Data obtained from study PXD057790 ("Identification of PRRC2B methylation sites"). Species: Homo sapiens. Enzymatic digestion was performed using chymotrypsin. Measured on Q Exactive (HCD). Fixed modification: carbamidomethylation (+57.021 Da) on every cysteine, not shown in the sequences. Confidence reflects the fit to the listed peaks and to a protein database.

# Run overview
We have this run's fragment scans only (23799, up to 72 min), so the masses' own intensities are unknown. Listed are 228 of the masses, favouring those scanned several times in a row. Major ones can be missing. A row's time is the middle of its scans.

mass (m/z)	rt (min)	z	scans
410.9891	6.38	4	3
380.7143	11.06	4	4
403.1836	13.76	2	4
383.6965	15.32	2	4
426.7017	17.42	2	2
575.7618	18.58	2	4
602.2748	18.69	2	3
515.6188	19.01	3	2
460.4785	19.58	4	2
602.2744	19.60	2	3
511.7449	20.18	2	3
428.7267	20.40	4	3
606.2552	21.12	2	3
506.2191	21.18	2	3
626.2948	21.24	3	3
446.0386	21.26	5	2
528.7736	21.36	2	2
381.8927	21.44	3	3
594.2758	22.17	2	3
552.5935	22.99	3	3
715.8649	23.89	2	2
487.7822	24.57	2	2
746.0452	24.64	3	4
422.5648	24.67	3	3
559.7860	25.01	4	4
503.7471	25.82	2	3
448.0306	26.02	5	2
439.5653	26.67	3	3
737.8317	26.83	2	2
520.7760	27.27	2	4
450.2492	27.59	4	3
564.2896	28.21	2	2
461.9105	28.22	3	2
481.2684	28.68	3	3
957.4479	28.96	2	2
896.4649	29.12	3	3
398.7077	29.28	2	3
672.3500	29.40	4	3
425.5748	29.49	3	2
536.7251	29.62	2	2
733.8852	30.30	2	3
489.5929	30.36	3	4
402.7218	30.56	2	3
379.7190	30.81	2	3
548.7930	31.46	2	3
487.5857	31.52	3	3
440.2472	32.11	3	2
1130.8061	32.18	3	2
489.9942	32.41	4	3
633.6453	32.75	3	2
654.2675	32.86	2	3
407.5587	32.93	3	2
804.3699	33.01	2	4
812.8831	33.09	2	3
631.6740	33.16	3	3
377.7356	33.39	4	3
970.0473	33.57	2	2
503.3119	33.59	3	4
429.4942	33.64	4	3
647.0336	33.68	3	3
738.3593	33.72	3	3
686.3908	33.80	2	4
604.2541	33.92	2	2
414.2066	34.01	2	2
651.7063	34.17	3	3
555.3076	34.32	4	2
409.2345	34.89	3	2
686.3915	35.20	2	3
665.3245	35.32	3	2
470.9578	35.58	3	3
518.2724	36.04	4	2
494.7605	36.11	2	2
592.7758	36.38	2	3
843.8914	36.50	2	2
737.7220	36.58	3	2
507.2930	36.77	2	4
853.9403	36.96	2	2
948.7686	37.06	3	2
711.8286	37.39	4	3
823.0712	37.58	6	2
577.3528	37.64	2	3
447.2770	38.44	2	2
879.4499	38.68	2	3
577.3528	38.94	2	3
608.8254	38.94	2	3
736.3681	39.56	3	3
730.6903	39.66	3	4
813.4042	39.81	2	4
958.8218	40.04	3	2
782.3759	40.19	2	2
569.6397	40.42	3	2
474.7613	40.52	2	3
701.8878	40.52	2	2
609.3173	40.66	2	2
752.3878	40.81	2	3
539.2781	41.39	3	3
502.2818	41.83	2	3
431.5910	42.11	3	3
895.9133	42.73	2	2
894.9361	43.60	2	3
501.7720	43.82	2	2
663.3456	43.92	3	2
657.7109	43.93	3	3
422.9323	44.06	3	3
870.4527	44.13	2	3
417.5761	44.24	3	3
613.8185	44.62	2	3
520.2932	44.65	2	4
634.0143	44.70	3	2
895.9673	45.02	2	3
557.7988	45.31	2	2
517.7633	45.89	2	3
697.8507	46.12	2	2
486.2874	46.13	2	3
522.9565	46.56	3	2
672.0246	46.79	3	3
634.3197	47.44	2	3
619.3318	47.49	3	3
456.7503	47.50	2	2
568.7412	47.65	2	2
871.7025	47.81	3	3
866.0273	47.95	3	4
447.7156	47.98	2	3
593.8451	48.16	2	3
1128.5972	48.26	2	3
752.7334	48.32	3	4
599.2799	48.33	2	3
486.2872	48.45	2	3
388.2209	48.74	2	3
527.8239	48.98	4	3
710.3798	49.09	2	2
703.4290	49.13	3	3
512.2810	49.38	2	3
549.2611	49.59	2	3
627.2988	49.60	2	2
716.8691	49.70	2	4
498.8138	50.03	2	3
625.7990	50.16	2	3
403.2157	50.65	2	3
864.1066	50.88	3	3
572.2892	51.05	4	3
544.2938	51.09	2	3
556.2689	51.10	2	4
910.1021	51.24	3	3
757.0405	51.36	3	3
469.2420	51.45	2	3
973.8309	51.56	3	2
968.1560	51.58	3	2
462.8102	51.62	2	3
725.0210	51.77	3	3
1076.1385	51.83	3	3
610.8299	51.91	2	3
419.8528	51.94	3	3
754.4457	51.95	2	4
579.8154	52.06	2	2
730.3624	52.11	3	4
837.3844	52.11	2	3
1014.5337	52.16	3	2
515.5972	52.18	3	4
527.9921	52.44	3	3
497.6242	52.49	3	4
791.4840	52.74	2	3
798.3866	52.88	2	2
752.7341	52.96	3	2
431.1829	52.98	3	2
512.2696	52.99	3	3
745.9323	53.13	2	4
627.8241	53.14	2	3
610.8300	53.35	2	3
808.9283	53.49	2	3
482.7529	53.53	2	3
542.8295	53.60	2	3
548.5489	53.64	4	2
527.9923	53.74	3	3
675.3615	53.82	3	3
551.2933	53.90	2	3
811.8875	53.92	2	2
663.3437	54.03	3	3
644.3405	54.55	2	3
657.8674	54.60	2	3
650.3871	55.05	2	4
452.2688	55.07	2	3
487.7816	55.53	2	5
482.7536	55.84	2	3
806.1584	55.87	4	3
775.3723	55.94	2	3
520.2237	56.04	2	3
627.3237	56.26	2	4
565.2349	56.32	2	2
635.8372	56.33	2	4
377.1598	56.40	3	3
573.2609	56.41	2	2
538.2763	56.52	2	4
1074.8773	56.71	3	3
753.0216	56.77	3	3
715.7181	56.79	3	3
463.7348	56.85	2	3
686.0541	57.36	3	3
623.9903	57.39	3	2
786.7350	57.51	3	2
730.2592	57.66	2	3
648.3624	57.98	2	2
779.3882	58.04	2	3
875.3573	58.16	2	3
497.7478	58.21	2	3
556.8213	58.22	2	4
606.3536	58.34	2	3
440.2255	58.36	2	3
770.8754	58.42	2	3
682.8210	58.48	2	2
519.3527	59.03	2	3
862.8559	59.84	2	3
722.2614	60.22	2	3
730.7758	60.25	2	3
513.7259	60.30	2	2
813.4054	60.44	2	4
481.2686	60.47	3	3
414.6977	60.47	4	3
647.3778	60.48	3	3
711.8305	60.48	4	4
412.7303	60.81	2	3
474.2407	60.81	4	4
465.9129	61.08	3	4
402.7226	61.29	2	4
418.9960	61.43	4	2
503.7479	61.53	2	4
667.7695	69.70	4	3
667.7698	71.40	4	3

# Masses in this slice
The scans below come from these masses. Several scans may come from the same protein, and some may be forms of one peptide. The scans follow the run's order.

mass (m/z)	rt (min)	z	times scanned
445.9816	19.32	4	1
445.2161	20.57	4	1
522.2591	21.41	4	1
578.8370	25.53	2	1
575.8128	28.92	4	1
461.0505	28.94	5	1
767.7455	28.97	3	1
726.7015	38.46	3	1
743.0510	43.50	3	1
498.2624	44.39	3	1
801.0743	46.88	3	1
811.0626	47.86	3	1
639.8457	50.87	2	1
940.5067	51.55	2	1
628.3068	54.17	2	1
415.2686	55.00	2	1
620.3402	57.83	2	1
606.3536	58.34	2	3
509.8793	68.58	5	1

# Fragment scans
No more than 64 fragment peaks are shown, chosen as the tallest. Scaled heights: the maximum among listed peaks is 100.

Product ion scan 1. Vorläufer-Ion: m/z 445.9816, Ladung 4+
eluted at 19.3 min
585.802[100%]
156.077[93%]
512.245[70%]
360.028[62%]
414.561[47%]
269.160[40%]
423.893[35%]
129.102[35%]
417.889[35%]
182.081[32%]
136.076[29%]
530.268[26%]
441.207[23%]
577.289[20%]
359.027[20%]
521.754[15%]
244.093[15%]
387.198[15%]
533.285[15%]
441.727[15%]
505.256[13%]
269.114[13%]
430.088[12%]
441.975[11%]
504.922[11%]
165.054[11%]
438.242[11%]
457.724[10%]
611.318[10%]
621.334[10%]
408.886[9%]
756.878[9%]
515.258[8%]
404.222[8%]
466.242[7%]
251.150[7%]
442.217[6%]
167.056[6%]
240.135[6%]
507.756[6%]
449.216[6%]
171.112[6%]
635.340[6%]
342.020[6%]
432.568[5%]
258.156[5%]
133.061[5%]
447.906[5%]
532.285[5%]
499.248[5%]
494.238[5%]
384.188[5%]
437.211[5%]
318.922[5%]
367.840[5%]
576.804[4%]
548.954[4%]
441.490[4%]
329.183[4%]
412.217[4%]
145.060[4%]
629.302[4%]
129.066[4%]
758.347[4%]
Peak labels: {"129.07": "internal-AG", "156.08": "y1", "171.11": "internal-VA", "244.09": "internal-NE", "251.15": "y2-H2O", "258.16": "b2", "269.16": "y2", "384.19": "y3", "387.20": "b3", "423.89": "b10 3+", "441.21": "y4", "441.73": "parent-NH3 4+", "441.98": "parent-NH3 4+ isotope", "449.22": "b7-NH3 2+", "457.72": "b7 2+", "494.24": "y5-H2O", "504.92": "b13 3+", "505.26": "b13 3+ isotope", "512.25": "y5", "515.26": "b4", "521.75": "b8 2+", "576.80": "y10 2+", "577.29": "b9-NH3 2+", "585.80": "b9 2+", "611.32": "y6", "629.30": "b5", "635.34": "b10 2+", "756.88": "b13 2+", "758.35": "b6"}
Peptide: RTEQNERQKVAGDLH
P(correct): 0.99
From: Kinectin (KTN1, Q86UP2)

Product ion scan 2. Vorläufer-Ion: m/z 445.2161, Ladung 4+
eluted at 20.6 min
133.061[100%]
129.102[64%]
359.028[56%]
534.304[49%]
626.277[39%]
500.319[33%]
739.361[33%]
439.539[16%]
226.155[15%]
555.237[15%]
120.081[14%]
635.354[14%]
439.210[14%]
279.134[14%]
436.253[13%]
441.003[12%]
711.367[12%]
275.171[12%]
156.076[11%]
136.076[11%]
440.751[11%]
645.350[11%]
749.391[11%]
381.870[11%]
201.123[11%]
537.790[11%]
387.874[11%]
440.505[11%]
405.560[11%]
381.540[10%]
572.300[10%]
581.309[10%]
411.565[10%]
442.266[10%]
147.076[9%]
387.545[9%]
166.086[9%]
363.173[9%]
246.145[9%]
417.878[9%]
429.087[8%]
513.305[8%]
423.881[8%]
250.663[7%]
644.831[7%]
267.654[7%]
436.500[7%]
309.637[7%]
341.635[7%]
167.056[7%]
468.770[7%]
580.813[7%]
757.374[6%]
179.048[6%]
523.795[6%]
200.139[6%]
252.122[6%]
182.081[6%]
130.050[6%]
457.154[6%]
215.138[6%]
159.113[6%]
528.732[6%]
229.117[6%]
Peak labels: -
Peptide: unidentified

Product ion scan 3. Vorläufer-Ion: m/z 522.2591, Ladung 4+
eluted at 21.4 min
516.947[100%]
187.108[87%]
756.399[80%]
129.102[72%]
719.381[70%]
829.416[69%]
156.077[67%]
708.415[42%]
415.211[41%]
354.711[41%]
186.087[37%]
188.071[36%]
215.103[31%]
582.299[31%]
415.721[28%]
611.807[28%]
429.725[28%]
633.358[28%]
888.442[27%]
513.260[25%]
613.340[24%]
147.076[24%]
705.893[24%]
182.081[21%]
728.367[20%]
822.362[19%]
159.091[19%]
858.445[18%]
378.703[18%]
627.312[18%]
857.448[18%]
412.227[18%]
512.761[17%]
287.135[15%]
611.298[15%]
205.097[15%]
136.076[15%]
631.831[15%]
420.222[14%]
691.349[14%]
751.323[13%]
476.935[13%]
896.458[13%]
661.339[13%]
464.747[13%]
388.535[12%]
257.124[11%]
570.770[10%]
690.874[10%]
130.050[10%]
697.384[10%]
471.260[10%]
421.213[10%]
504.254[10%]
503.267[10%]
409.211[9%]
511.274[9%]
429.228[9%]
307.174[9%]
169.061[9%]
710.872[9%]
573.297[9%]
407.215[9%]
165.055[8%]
Peak labels: {"159.09": "imm. W", "205.10": "y1", "388.54": "b11 3+", "503.27": "b9 2+", "516.95": "b15 3+", "573.30": "b11-H2O 2+", "582.30": "b11 2+", "627.31": "b18 3+", "631.83": "b12 2+", "710.87": "b14 2+", "751.32": "y6", "822.36": "y7", "888.44": "b17-NH3 2+"}
Peptide: DDRPKGKHASAVASKEDSW picked at isotope +2
P(correct): 0.90
From: FMR1-interacting protein NUFIP2 (NUFIP2, Q7Z417)

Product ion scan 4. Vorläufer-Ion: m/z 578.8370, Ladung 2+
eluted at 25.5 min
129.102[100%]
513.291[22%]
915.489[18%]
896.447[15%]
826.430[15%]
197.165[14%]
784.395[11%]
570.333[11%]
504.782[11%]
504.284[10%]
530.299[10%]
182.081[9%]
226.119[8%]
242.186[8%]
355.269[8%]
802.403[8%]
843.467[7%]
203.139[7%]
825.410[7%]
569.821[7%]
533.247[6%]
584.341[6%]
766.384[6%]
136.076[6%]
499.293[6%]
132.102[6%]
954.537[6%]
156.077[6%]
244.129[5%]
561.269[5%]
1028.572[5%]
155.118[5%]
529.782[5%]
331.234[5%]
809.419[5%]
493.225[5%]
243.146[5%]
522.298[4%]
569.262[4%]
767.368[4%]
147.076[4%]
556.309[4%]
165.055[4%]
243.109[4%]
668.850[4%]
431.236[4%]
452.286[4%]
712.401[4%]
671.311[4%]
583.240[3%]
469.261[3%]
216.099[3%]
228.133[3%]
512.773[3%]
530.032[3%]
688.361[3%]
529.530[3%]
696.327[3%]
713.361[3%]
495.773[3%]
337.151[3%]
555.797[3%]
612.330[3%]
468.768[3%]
Peak labels: {"132.10": "y1", "203.14": "y2", "242.19": "b2", "331.23": "y3", "355.27": "b3", "452.29": "b4-NH3", "468.77": "b8-H2O 2+", "469.26": "b8-NH3 2+", "504.28": "b9-H2O 2+", "504.78": "b9-NH3 2+", "513.29": "b9 2+", "556.31": "y5-NH3", "584.34": "b5", "688.36": "y6", "712.40": "b6", "784.40": "y7-H2O", "802.40": "y7", "809.42": "b7-NH3", "915.49": "y8", "954.54": "b8", "1028.57": "y9"}
Peptide: KILNDQNKAL
P(correct): 0.99
From: Kinectin (KTN1, Q86UP2)

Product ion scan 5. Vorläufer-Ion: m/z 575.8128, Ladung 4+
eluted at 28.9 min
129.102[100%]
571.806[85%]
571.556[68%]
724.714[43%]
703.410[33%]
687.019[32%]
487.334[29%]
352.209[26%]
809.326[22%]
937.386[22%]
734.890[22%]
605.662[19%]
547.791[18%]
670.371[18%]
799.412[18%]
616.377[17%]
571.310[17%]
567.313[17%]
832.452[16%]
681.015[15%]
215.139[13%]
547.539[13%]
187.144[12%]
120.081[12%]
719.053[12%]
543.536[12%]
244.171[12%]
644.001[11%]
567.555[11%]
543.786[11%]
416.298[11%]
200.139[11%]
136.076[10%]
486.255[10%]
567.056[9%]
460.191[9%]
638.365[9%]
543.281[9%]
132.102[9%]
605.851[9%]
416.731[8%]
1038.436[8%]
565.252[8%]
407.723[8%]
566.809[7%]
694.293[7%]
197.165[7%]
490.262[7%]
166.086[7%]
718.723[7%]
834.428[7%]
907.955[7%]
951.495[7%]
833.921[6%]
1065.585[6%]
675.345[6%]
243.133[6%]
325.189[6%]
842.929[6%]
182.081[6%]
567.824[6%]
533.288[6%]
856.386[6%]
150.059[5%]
Peak labels: {"132.10": "y1", "200.14": "y3-NH3 2+", "215.14": "internal-LE-CO", "243.13": "internal-LE", "244.17": "y4 2+", "352.21": "y6 2+", "407.72": "y7-H2O 2+", "416.30": "y3", "416.73": "y7 2+", "486.26": "b4", "487.33": "y4", "490.26": "b12 3+", "543.79": "y18 4+", "571.31": "parent-H2O 4+", "571.56": "parent-NH3 4+", "571.81": "parent-NH3 4+ isotope", "605.66": "y15 3+", "605.85": "b10 2+", "616.38": "y5", "644.00": "y16 3+", "670.37": "b11 2+", "687.02": "y17 3+", "703.41": "y6", "724.71": "y18 3+", "734.89": "b12 2+", "799.41": "b13 2+", "832.45": "y7", "833.92": "b14-H2O 2+", "834.43": "b14-H2O 2+ isotope", "842.93": "b14 2+"}
Peptide: KLEDKQRLAQEEESEAKRL
P(correct): 0.99
From: Pescadillo homolog (PES1, O00541)

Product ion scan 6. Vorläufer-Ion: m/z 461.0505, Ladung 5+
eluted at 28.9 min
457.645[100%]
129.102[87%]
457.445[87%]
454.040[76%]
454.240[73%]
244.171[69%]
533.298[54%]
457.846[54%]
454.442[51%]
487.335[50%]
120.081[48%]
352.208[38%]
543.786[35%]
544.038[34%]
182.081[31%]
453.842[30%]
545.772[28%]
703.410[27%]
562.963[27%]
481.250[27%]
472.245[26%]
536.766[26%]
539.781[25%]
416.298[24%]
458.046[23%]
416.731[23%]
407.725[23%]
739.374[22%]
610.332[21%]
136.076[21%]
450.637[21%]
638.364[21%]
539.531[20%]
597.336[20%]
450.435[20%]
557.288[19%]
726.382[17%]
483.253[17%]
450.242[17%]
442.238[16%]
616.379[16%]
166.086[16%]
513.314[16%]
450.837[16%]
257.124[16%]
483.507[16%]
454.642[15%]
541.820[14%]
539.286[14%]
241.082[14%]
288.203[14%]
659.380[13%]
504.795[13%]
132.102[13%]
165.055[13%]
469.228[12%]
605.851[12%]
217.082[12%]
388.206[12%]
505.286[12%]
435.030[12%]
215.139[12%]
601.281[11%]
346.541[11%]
Peak labels: {"132.10": "y1", "244.17": "y4 2+", "288.20": "y2", "352.21": "y6 2+", "407.73": "y7-H2O 2+", "416.30": "y3", "416.73": "y7 2+", "457.45": "parent-NH3 5+", "457.65": "parent-NH3 5+ isotope", "457.85": "parent-NH3 5+ 2nd isotope", "458.05": "parent-NH3 5+ 3rd isotope", "469.23": "b4-NH3", "472.25": "y8-H2O 2+", "481.25": "y8 2+", "487.34": "y4", "536.77": "y9-H2O 2+", "541.82": "b9 2+", "545.77": "y9 2+", "562.96": "y14 3+", "597.34": "b10-NH3 2+", "605.85": "b10 2+", "616.38": "y5", "703.41": "y6", "726.38": "b12-NH3 2+"}
Peptide: KLEDKQRLAQEEESEAKRL picked at isotope +1
P(correct): 0.99
From: Pescadillo homolog (PES1, O00541)

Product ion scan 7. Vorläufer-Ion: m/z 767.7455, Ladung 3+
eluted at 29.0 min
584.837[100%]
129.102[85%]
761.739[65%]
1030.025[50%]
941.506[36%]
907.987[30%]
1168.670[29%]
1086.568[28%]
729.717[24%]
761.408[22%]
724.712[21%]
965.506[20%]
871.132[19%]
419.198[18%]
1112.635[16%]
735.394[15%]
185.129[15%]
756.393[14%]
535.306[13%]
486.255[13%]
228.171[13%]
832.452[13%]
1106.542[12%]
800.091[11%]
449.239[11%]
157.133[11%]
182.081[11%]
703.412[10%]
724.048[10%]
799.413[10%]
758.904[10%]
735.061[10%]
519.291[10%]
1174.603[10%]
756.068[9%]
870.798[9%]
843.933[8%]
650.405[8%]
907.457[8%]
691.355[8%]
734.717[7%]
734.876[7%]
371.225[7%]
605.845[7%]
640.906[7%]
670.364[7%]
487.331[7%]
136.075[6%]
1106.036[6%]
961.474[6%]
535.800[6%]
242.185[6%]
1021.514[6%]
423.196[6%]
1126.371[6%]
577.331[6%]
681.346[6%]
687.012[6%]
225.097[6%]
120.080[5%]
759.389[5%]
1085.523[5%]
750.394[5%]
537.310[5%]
Peak labels: {"242.19": "b2", "371.23": "b3", "486.26": "b4", "487.33": "y4", "605.85": "b10 2+", "670.36": "b11 2+", "703.41": "y6", "724.71": "y18 3+", "761.41": "parent-H2O 3+", "761.74": "parent-NH3 3+", "799.41": "b13 2+", "832.45": "y7", "843.93": "y14 2+", "907.46": "b15 2+", "907.99": "y15 2+", "965.51": "y16 2+", "1021.51": "y17-NH3 2+", "1030.03": "y17 2+", "1086.57": "y18 2+"}
Peptide: KLEDKQRLAQEEESEAKRL picked at isotope +1
P(correct): 0.99
From: Pescadillo homolog (PES1, O00541)

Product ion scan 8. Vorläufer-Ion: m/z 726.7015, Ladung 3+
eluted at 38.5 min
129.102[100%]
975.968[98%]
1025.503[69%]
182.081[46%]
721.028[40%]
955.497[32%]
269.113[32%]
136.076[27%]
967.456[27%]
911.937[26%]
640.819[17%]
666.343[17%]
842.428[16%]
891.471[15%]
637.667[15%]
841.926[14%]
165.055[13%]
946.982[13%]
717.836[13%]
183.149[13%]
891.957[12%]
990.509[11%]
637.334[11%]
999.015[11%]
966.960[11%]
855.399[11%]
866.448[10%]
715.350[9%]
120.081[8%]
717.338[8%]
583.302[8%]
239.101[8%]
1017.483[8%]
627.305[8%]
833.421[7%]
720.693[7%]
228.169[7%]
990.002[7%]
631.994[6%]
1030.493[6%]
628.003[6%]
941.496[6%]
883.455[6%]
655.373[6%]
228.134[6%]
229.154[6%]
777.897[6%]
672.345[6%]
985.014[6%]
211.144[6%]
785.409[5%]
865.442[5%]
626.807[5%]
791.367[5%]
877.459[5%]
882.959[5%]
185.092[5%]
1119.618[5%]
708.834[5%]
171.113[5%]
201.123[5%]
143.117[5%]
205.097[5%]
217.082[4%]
Peak labels: {"136.08": "imm. Y", "182.08": "y1", "211.14": "b2-NH3", "228.13": "internal-VQ", "228.17": "b2", "269.11": "y2", "626.81": "y9 2+", "627.31": "y9 2+ isotope", "717.84": "y11-H2O 2+", "720.69": "parent-H2O 3+", "721.03": "parent-NH3 3+", "791.37": "y12 2+", "833.42": "b13-NH3 2+", "841.93": "b13 2+", "842.43": "b13 2+ isotope", "855.40": "y13 2+", "882.96": "b14-NH3 2+", "883.46": "b14-NH3 2+ isotope", "891.47": "b14 2+", "911.94": "y14 2+", "946.98": "b15-NH3 2+", "955.50": "b15 2+", "966.96": "y15-H2O 2+", "967.46": "y15-NH3 2+", "975.97": "y15 2+", "990.00": "b16-H2O 2+", "990.51": "b16-NH3 2+", "999.02": "b16 2+", "1025.50": "y16 2+"}
Peptide: KVQLQEAERRWEEVQSY
P(correct): 0.99
From: Kinectin (KTN1, Q86UP2)

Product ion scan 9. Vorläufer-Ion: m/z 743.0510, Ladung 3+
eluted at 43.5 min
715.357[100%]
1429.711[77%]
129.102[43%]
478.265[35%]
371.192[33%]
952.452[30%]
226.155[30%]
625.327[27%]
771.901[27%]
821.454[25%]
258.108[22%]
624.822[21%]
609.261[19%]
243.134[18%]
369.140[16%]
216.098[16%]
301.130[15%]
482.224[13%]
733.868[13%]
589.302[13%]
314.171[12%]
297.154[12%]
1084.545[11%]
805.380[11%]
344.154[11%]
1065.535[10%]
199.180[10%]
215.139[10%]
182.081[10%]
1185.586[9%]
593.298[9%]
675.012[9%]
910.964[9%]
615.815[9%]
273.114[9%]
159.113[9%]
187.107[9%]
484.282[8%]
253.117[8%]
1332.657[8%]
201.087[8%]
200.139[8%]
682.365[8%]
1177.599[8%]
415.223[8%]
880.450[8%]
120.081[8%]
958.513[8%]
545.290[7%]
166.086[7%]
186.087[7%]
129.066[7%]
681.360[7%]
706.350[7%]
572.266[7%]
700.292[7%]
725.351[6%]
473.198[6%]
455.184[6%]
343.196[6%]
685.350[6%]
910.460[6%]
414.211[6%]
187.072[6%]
Peak labels: {"120.08": "imm. F", "159.11": "a2", "182.08": "y1", "187.11": "b2", "253.12": "y2", "258.11": "internal-GAE", "297.15": "b3-H2O", "314.17": "internal-AEI", "344.15": "internal-SQGA", "371.19": "internal-GAEI", "478.27": "y4", "572.27": "b6", "609.26": "internal-PSGTEH", "685.35": "b7", "706.35": "y13-H2O 2+", "715.36": "y13 2+", "771.90": "y14 2+", "821.45": "y7", "958.51": "y8", "1332.66": "y12", "1429.71": "y13"}
Peptide: VSQGAEIIPSGTEHPVFPKAY
P(correct): 0.99
From: FMR1-interacting protein NUFIP2 (NUFIP2, Q7Z417)

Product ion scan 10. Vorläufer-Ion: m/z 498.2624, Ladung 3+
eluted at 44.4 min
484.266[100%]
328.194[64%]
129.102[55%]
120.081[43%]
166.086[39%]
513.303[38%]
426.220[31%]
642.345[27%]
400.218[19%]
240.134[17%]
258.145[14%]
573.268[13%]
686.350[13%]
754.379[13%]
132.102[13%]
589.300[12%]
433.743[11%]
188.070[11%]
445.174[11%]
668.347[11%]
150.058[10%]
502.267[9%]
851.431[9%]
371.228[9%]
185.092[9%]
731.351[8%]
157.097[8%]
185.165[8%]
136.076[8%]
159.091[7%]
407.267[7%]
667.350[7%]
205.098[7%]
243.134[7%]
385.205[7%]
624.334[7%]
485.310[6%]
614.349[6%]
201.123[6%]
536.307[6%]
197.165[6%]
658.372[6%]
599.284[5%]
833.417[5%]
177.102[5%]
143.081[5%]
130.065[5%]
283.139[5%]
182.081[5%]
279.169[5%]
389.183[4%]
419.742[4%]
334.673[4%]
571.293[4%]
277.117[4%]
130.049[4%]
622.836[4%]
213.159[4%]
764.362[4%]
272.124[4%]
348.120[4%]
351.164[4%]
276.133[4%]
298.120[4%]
Peak labels: {"120.08": "imm. F", "166.09": "y1", "240.13": "b2-H2O", "258.15": "b2", "272.12": "internal-EAA", "279.17": "y2", "348.12": "internal-SME", "371.23": "internal-EKI", "385.21": "internal-EAAL", "389.18": "internal-MEK", "400.22": "b4", "407.27": "y3", "426.22": "y7 2+", "445.17": "internal-EPSM", "485.31": "a5", "502.27": "internal-MEKI", "513.30": "b5", "536.31": "y4", "573.27": "internal-PSMEK", "614.35": "a6", "624.33": "b6-H2O", "642.35": "b6", "667.35": "y5", "686.35": "internal-PSMEKI", "754.38": "y6", "833.42": "y7-H2O", "851.43": "y7"}
Peptide: KEAALEPSMEKIF
P(correct): 0.99
From: Growth hormone-inducible transmembrane protein (GHITM, Q9H3K2)

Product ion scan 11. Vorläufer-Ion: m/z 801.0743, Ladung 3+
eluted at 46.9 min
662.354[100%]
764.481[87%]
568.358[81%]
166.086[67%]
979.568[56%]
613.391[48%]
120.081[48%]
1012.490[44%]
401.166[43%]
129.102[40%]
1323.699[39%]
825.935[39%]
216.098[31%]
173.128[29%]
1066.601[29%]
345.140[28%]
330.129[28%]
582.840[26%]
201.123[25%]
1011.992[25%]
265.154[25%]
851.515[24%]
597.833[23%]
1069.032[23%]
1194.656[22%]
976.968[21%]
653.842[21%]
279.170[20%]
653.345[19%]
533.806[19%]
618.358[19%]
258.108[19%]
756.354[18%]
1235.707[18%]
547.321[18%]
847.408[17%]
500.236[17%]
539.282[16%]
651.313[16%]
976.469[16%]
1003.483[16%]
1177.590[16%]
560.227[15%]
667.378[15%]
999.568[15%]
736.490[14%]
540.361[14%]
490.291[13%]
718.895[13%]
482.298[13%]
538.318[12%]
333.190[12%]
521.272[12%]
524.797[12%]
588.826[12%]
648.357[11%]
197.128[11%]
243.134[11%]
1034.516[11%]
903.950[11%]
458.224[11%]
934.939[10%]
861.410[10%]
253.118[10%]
Peak labels: {"120.08": "imm. F", "166.09": "y1", "173.13": "a2", "201.12": "b2", "265.15": "y2", "651.31": "b6", "653.35": "b12 2+", "653.84": "b12 2+ isotope", "976.47": "b19 2+", "976.97": "b19 2+ isotope", "1003.48": "b20-NH3 2+", "1011.99": "b20 2+", "1012.49": "b20 2+ isotope", "1177.59": "b11"}
Peptide: SLEPSHIGDLQKADTSSQGALVF picked at isotope +1
P(correct): 0.90
From: FMR1-interacting protein NUFIP2 (NUFIP2, Q7Z417)

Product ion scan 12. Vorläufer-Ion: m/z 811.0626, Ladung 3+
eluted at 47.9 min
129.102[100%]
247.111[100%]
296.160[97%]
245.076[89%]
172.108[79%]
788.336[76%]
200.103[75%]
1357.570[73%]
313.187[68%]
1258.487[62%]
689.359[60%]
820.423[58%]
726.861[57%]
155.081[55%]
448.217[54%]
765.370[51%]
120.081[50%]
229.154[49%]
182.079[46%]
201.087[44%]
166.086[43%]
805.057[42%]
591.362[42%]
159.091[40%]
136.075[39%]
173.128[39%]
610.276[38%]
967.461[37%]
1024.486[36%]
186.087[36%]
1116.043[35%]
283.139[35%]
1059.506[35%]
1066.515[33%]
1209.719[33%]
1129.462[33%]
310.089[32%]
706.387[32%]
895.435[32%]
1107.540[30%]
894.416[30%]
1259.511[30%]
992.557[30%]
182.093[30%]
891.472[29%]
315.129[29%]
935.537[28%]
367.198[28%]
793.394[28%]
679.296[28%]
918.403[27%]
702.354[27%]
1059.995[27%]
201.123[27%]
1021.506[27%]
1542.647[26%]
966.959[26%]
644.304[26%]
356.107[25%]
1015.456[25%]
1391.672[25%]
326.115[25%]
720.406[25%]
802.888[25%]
Peak labels: {"136.08": "imm. Y", "172.11": "a2", "182.08": "y1", "182.09": "b2-H2O", "200.10": "b2", "296.16": "b3-NH3", "313.19": "b3", "315.13": "internal-ANE", "367.20": "b4-NH3", "610.28": "b6-NH3", "644.30": "b13-H2O 2+", "765.37": "b15-H2O 2+", "802.89": "y14 2+", "805.06": "parent-NH3 3+", "895.44": "b17-NH3 2+", "966.96": "y17 2+", "967.46": "y17 2+ isotope", "1015.46": "y18-NH3 2+", "1021.51": "b11-H2O", "1059.51": "y19 2+", "1066.52": "b20-H2O 2+", "1107.54": "y9-H2O", "1116.04": "y20 2+", "1391.67": "y11"}
Peptide: QALANEQAAAAHELEKMQQSVY picked at isotope +1
P(correct): 0.90
From: Kinectin (KTN1, Q86UP2)

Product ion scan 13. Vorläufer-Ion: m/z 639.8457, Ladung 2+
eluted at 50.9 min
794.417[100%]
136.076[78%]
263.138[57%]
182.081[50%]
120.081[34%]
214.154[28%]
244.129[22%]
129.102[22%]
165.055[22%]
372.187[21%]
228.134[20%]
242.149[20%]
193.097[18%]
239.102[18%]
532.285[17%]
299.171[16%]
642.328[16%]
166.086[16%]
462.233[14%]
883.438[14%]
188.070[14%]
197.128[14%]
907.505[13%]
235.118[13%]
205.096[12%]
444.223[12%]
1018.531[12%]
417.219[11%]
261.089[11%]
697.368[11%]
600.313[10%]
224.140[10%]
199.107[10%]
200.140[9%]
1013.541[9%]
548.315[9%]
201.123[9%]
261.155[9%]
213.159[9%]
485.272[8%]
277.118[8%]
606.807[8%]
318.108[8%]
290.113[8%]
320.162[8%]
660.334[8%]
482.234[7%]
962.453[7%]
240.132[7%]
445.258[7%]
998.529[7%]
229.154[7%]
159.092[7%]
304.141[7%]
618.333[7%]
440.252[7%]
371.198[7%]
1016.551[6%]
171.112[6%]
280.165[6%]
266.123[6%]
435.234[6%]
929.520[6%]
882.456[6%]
Peak labels: {"120.08": "imm. F", "166.09": "y1", "244.13": "b3", "263.14": "y2", "372.19": "b4", "435.23": "internal-PHLS", "445.26": "internal-LPPH", "485.27": "b5", "532.29": "internal-PPHLS", "600.31": "y5", "697.37": "y6", "794.42": "y7", "907.51": "y8", "929.52": "b9", "1016.55": "b10", "1018.53": "y9-NH3"}
Peptide: SGVQLPPHLSPF
P(correct): 0.99
From: Pescadillo homolog (PES1, O00541)

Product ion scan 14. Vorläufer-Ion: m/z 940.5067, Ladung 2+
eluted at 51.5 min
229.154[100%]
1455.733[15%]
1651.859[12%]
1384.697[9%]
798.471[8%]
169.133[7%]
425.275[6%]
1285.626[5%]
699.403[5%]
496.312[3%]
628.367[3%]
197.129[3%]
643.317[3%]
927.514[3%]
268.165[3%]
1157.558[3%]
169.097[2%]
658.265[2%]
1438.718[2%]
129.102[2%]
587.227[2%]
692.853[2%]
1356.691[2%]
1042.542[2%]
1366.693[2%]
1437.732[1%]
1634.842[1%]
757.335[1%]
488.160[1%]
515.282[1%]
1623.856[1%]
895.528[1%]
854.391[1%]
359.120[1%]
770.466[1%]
Peak labels: {"169.10": "internal-AP", "169.13": "internal-PV-CO", "197.13": "internal-PV", "229.15": "y2", "268.17": "internal-VAP", "359.12": "internal-DDQ", "425.28": "y4", "488.16": "internal-EDDQ", "496.31": "y5", "515.28": "b5", "628.37": "b6", "643.32": "b12 2+", "692.85": "b13 2+", "699.40": "b7", "798.47": "b8", "927.51": "b9", "1042.54": "b10", "1157.56": "b11", "1285.63": "b12", "1366.69": "b13-H2O", "1384.70": "b13", "1437.73": "b14-H2O", "1438.72": "b14-NH3", "1455.73": "b14", "1623.86": "a16", "1651.86": "b16"}
Peptide: KLSDALAVEDDQVAPVPL
P(correct): 0.99
From: Kinectin (KTN1, Q86UP2)

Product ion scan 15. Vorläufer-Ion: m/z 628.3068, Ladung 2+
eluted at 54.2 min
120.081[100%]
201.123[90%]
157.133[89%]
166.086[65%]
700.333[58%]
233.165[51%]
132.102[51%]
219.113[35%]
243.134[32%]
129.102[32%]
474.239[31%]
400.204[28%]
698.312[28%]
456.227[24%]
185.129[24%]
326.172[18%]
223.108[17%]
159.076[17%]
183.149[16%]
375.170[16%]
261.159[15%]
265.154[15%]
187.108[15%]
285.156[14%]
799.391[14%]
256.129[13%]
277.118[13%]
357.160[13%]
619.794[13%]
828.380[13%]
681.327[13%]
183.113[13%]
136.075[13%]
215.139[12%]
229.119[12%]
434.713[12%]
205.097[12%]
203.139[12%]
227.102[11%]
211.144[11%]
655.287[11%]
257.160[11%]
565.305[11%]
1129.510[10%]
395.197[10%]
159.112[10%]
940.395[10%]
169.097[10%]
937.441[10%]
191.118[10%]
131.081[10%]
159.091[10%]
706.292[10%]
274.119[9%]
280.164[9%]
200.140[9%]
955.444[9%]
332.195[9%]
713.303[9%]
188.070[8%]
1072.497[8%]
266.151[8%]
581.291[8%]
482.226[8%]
Peak labels: -
Peptide: unidentified

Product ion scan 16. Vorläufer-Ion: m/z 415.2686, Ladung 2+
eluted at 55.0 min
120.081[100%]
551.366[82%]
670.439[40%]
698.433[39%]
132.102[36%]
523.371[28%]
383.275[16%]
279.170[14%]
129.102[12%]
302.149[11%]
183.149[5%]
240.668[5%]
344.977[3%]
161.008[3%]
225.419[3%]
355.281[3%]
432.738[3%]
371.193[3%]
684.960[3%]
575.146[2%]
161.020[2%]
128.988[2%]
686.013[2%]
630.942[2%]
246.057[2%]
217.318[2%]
Peak labels: {"120.08": "imm. F", "132.10": "y1", "240.67": "b4 2+", "279.17": "y2", "355.28": "a3", "383.28": "b3", "523.37": "a5", "551.37": "b5", "670.44": "a6", "698.43": "b6"}
Peptide: RLLPAFL
P(correct): 0.70
From: DNA-directed RNA polymerase III subunit RPC2 (POLR3B, Q9NW08), if the peptide is right

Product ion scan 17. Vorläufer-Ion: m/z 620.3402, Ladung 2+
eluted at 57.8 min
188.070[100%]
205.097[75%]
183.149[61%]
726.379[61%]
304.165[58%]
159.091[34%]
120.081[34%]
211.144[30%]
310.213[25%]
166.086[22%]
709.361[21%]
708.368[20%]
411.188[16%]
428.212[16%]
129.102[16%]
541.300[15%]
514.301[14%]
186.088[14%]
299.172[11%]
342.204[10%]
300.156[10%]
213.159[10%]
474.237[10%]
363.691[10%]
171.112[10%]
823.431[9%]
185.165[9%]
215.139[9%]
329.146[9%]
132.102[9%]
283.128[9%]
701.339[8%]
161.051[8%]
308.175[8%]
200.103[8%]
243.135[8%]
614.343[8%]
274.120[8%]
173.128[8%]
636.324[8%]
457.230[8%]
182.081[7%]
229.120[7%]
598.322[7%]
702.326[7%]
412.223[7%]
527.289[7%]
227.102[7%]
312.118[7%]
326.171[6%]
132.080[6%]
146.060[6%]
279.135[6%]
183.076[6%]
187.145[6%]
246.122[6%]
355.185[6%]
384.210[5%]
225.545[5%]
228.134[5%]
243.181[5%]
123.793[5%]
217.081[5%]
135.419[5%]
Peak labels: {"159.09": "imm. W", "183.08": "b2-NH3", "200.10": "b2", "205.10": "y1", "299.17": "internal-LGQ", "300.16": "internal-AEV", "304.17": "y2", "310.21": "internal-PIV", "312.12": "b3-NH3", "329.15": "b3", "342.20": "internal-EVL", "411.19": "b4-NH3", "428.21": "b4", "514.30": "y4", "541.30": "b5", "598.32": "b6", "708.37": "b7-H2O", "709.36": "b7-NH3", "726.38": "b7", "823.43": "b8"}
Peptide: QAEVLGQPIVW
P(correct): 0.99
From: Pescadillo homolog (PES1, O00541)

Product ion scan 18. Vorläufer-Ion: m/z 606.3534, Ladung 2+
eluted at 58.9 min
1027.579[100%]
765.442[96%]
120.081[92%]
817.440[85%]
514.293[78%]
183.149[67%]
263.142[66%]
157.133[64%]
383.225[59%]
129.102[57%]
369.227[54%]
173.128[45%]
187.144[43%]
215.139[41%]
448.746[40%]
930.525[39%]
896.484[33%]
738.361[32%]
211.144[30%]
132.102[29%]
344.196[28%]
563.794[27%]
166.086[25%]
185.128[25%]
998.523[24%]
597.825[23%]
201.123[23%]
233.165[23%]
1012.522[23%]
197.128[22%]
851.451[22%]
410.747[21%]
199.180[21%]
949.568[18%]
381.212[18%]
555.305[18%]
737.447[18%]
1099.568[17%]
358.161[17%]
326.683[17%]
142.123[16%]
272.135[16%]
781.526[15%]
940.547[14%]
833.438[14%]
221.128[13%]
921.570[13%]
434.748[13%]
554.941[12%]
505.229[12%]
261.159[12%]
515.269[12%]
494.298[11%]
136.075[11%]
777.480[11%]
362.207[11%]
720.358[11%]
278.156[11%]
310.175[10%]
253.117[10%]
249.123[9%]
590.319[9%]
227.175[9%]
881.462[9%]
Peak labels: {"132.10": "y1", "157.13": "a2", "185.13": "b2", "263.14": "y2", "514.29": "y9 2+", "555.31": "internal-PIGRM", "817.44": "y7", "921.57": "a9", "930.53": "y8", "949.57": "b9", "1027.58": "y9"}
Peptide: ALPIGRMPIML
P(correct): 0.99
From: DNA-directed RNA polymerase III subunit RPC2 (POLR3B, Q9NW08)

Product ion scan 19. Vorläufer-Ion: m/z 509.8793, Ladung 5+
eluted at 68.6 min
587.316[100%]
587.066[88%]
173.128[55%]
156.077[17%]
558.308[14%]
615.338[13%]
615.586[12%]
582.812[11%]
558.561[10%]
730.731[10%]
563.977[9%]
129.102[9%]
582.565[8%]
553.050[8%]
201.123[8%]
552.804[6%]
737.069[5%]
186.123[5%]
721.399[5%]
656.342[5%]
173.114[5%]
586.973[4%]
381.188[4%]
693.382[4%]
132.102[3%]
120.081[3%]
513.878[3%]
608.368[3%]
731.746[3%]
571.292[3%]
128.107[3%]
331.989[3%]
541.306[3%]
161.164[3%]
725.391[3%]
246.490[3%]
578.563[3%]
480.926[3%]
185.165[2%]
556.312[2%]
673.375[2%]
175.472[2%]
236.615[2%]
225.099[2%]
Peak labels: -
Peptide: unidentified

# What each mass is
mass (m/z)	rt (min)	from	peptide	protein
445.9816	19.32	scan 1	RTEQNERQKVAGDLH	KTN1
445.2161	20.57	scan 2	not assigned	-
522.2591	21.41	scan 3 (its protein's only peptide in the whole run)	DDRPKGKHASAVASKEDSW picked at isotope +2	NUFIP2 (rests on one peptide)
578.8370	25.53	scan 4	KILNDQNKAL	KTN1
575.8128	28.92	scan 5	KLEDKQRLAQEEESEAKRL	PES1
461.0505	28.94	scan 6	KLEDKQRLAQEEESEAKRL picked at isotope +1	PES1
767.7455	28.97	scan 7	KLEDKQRLAQEEESEAKRL picked at isotope +1	PES1
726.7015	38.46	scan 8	KVQLQEAERRWEEVQSY	KTN1
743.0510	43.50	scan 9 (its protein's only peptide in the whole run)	VSQGAEIIPSGTEHPVFPKAY	NUFIP2 (rests on one peptide)
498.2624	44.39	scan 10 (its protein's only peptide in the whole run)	KEAALEPSMEKIF	GHITM (rests on one peptide)
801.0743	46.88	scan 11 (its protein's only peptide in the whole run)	SLEPSHIGDLQKADTSSQGALVF picked at isotope +1	NUFIP2 (rests on one peptide)
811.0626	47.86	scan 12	QALANEQAAAAHELEKMQQSVY picked at isotope +1	KTN1
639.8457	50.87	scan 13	SGVQLPPHLSPF	PES1
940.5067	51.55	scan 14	KLSDALAVEDDQVAPVPL	KTN1
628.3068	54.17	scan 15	not assigned	-
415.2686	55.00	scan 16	RLLPAFL (uncertain)	POLR3B, if the peptide is right
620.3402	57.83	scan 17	QAEVLGQPIVW	PES1
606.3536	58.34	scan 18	ALPIGRMPIML	POLR3B
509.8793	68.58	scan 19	not assigned	-

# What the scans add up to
- Scans 1, 4, 8, 12 and 14: 5 peptides of Kinectin (KTN1, Q86UP2). These scans cover residues 85-102, 487-503, 655-676, 701-710 and 1270-1284 of its 1357 residues.
- Scans 3, 9 and 11: 3 peptides of FMR1-interacting protein NUFIP2 (NUFIP2, Q7Z417). These scans cover residues 316-334, 545-565 and 592-614 of its 695 residues.
- Scans 5, 6, 7, 13 and 17: 3 peptides of Pescadillo homolog (PES1, O00541). These scans cover residues 191-201, 415-426 and 517-535 of its 588 residues.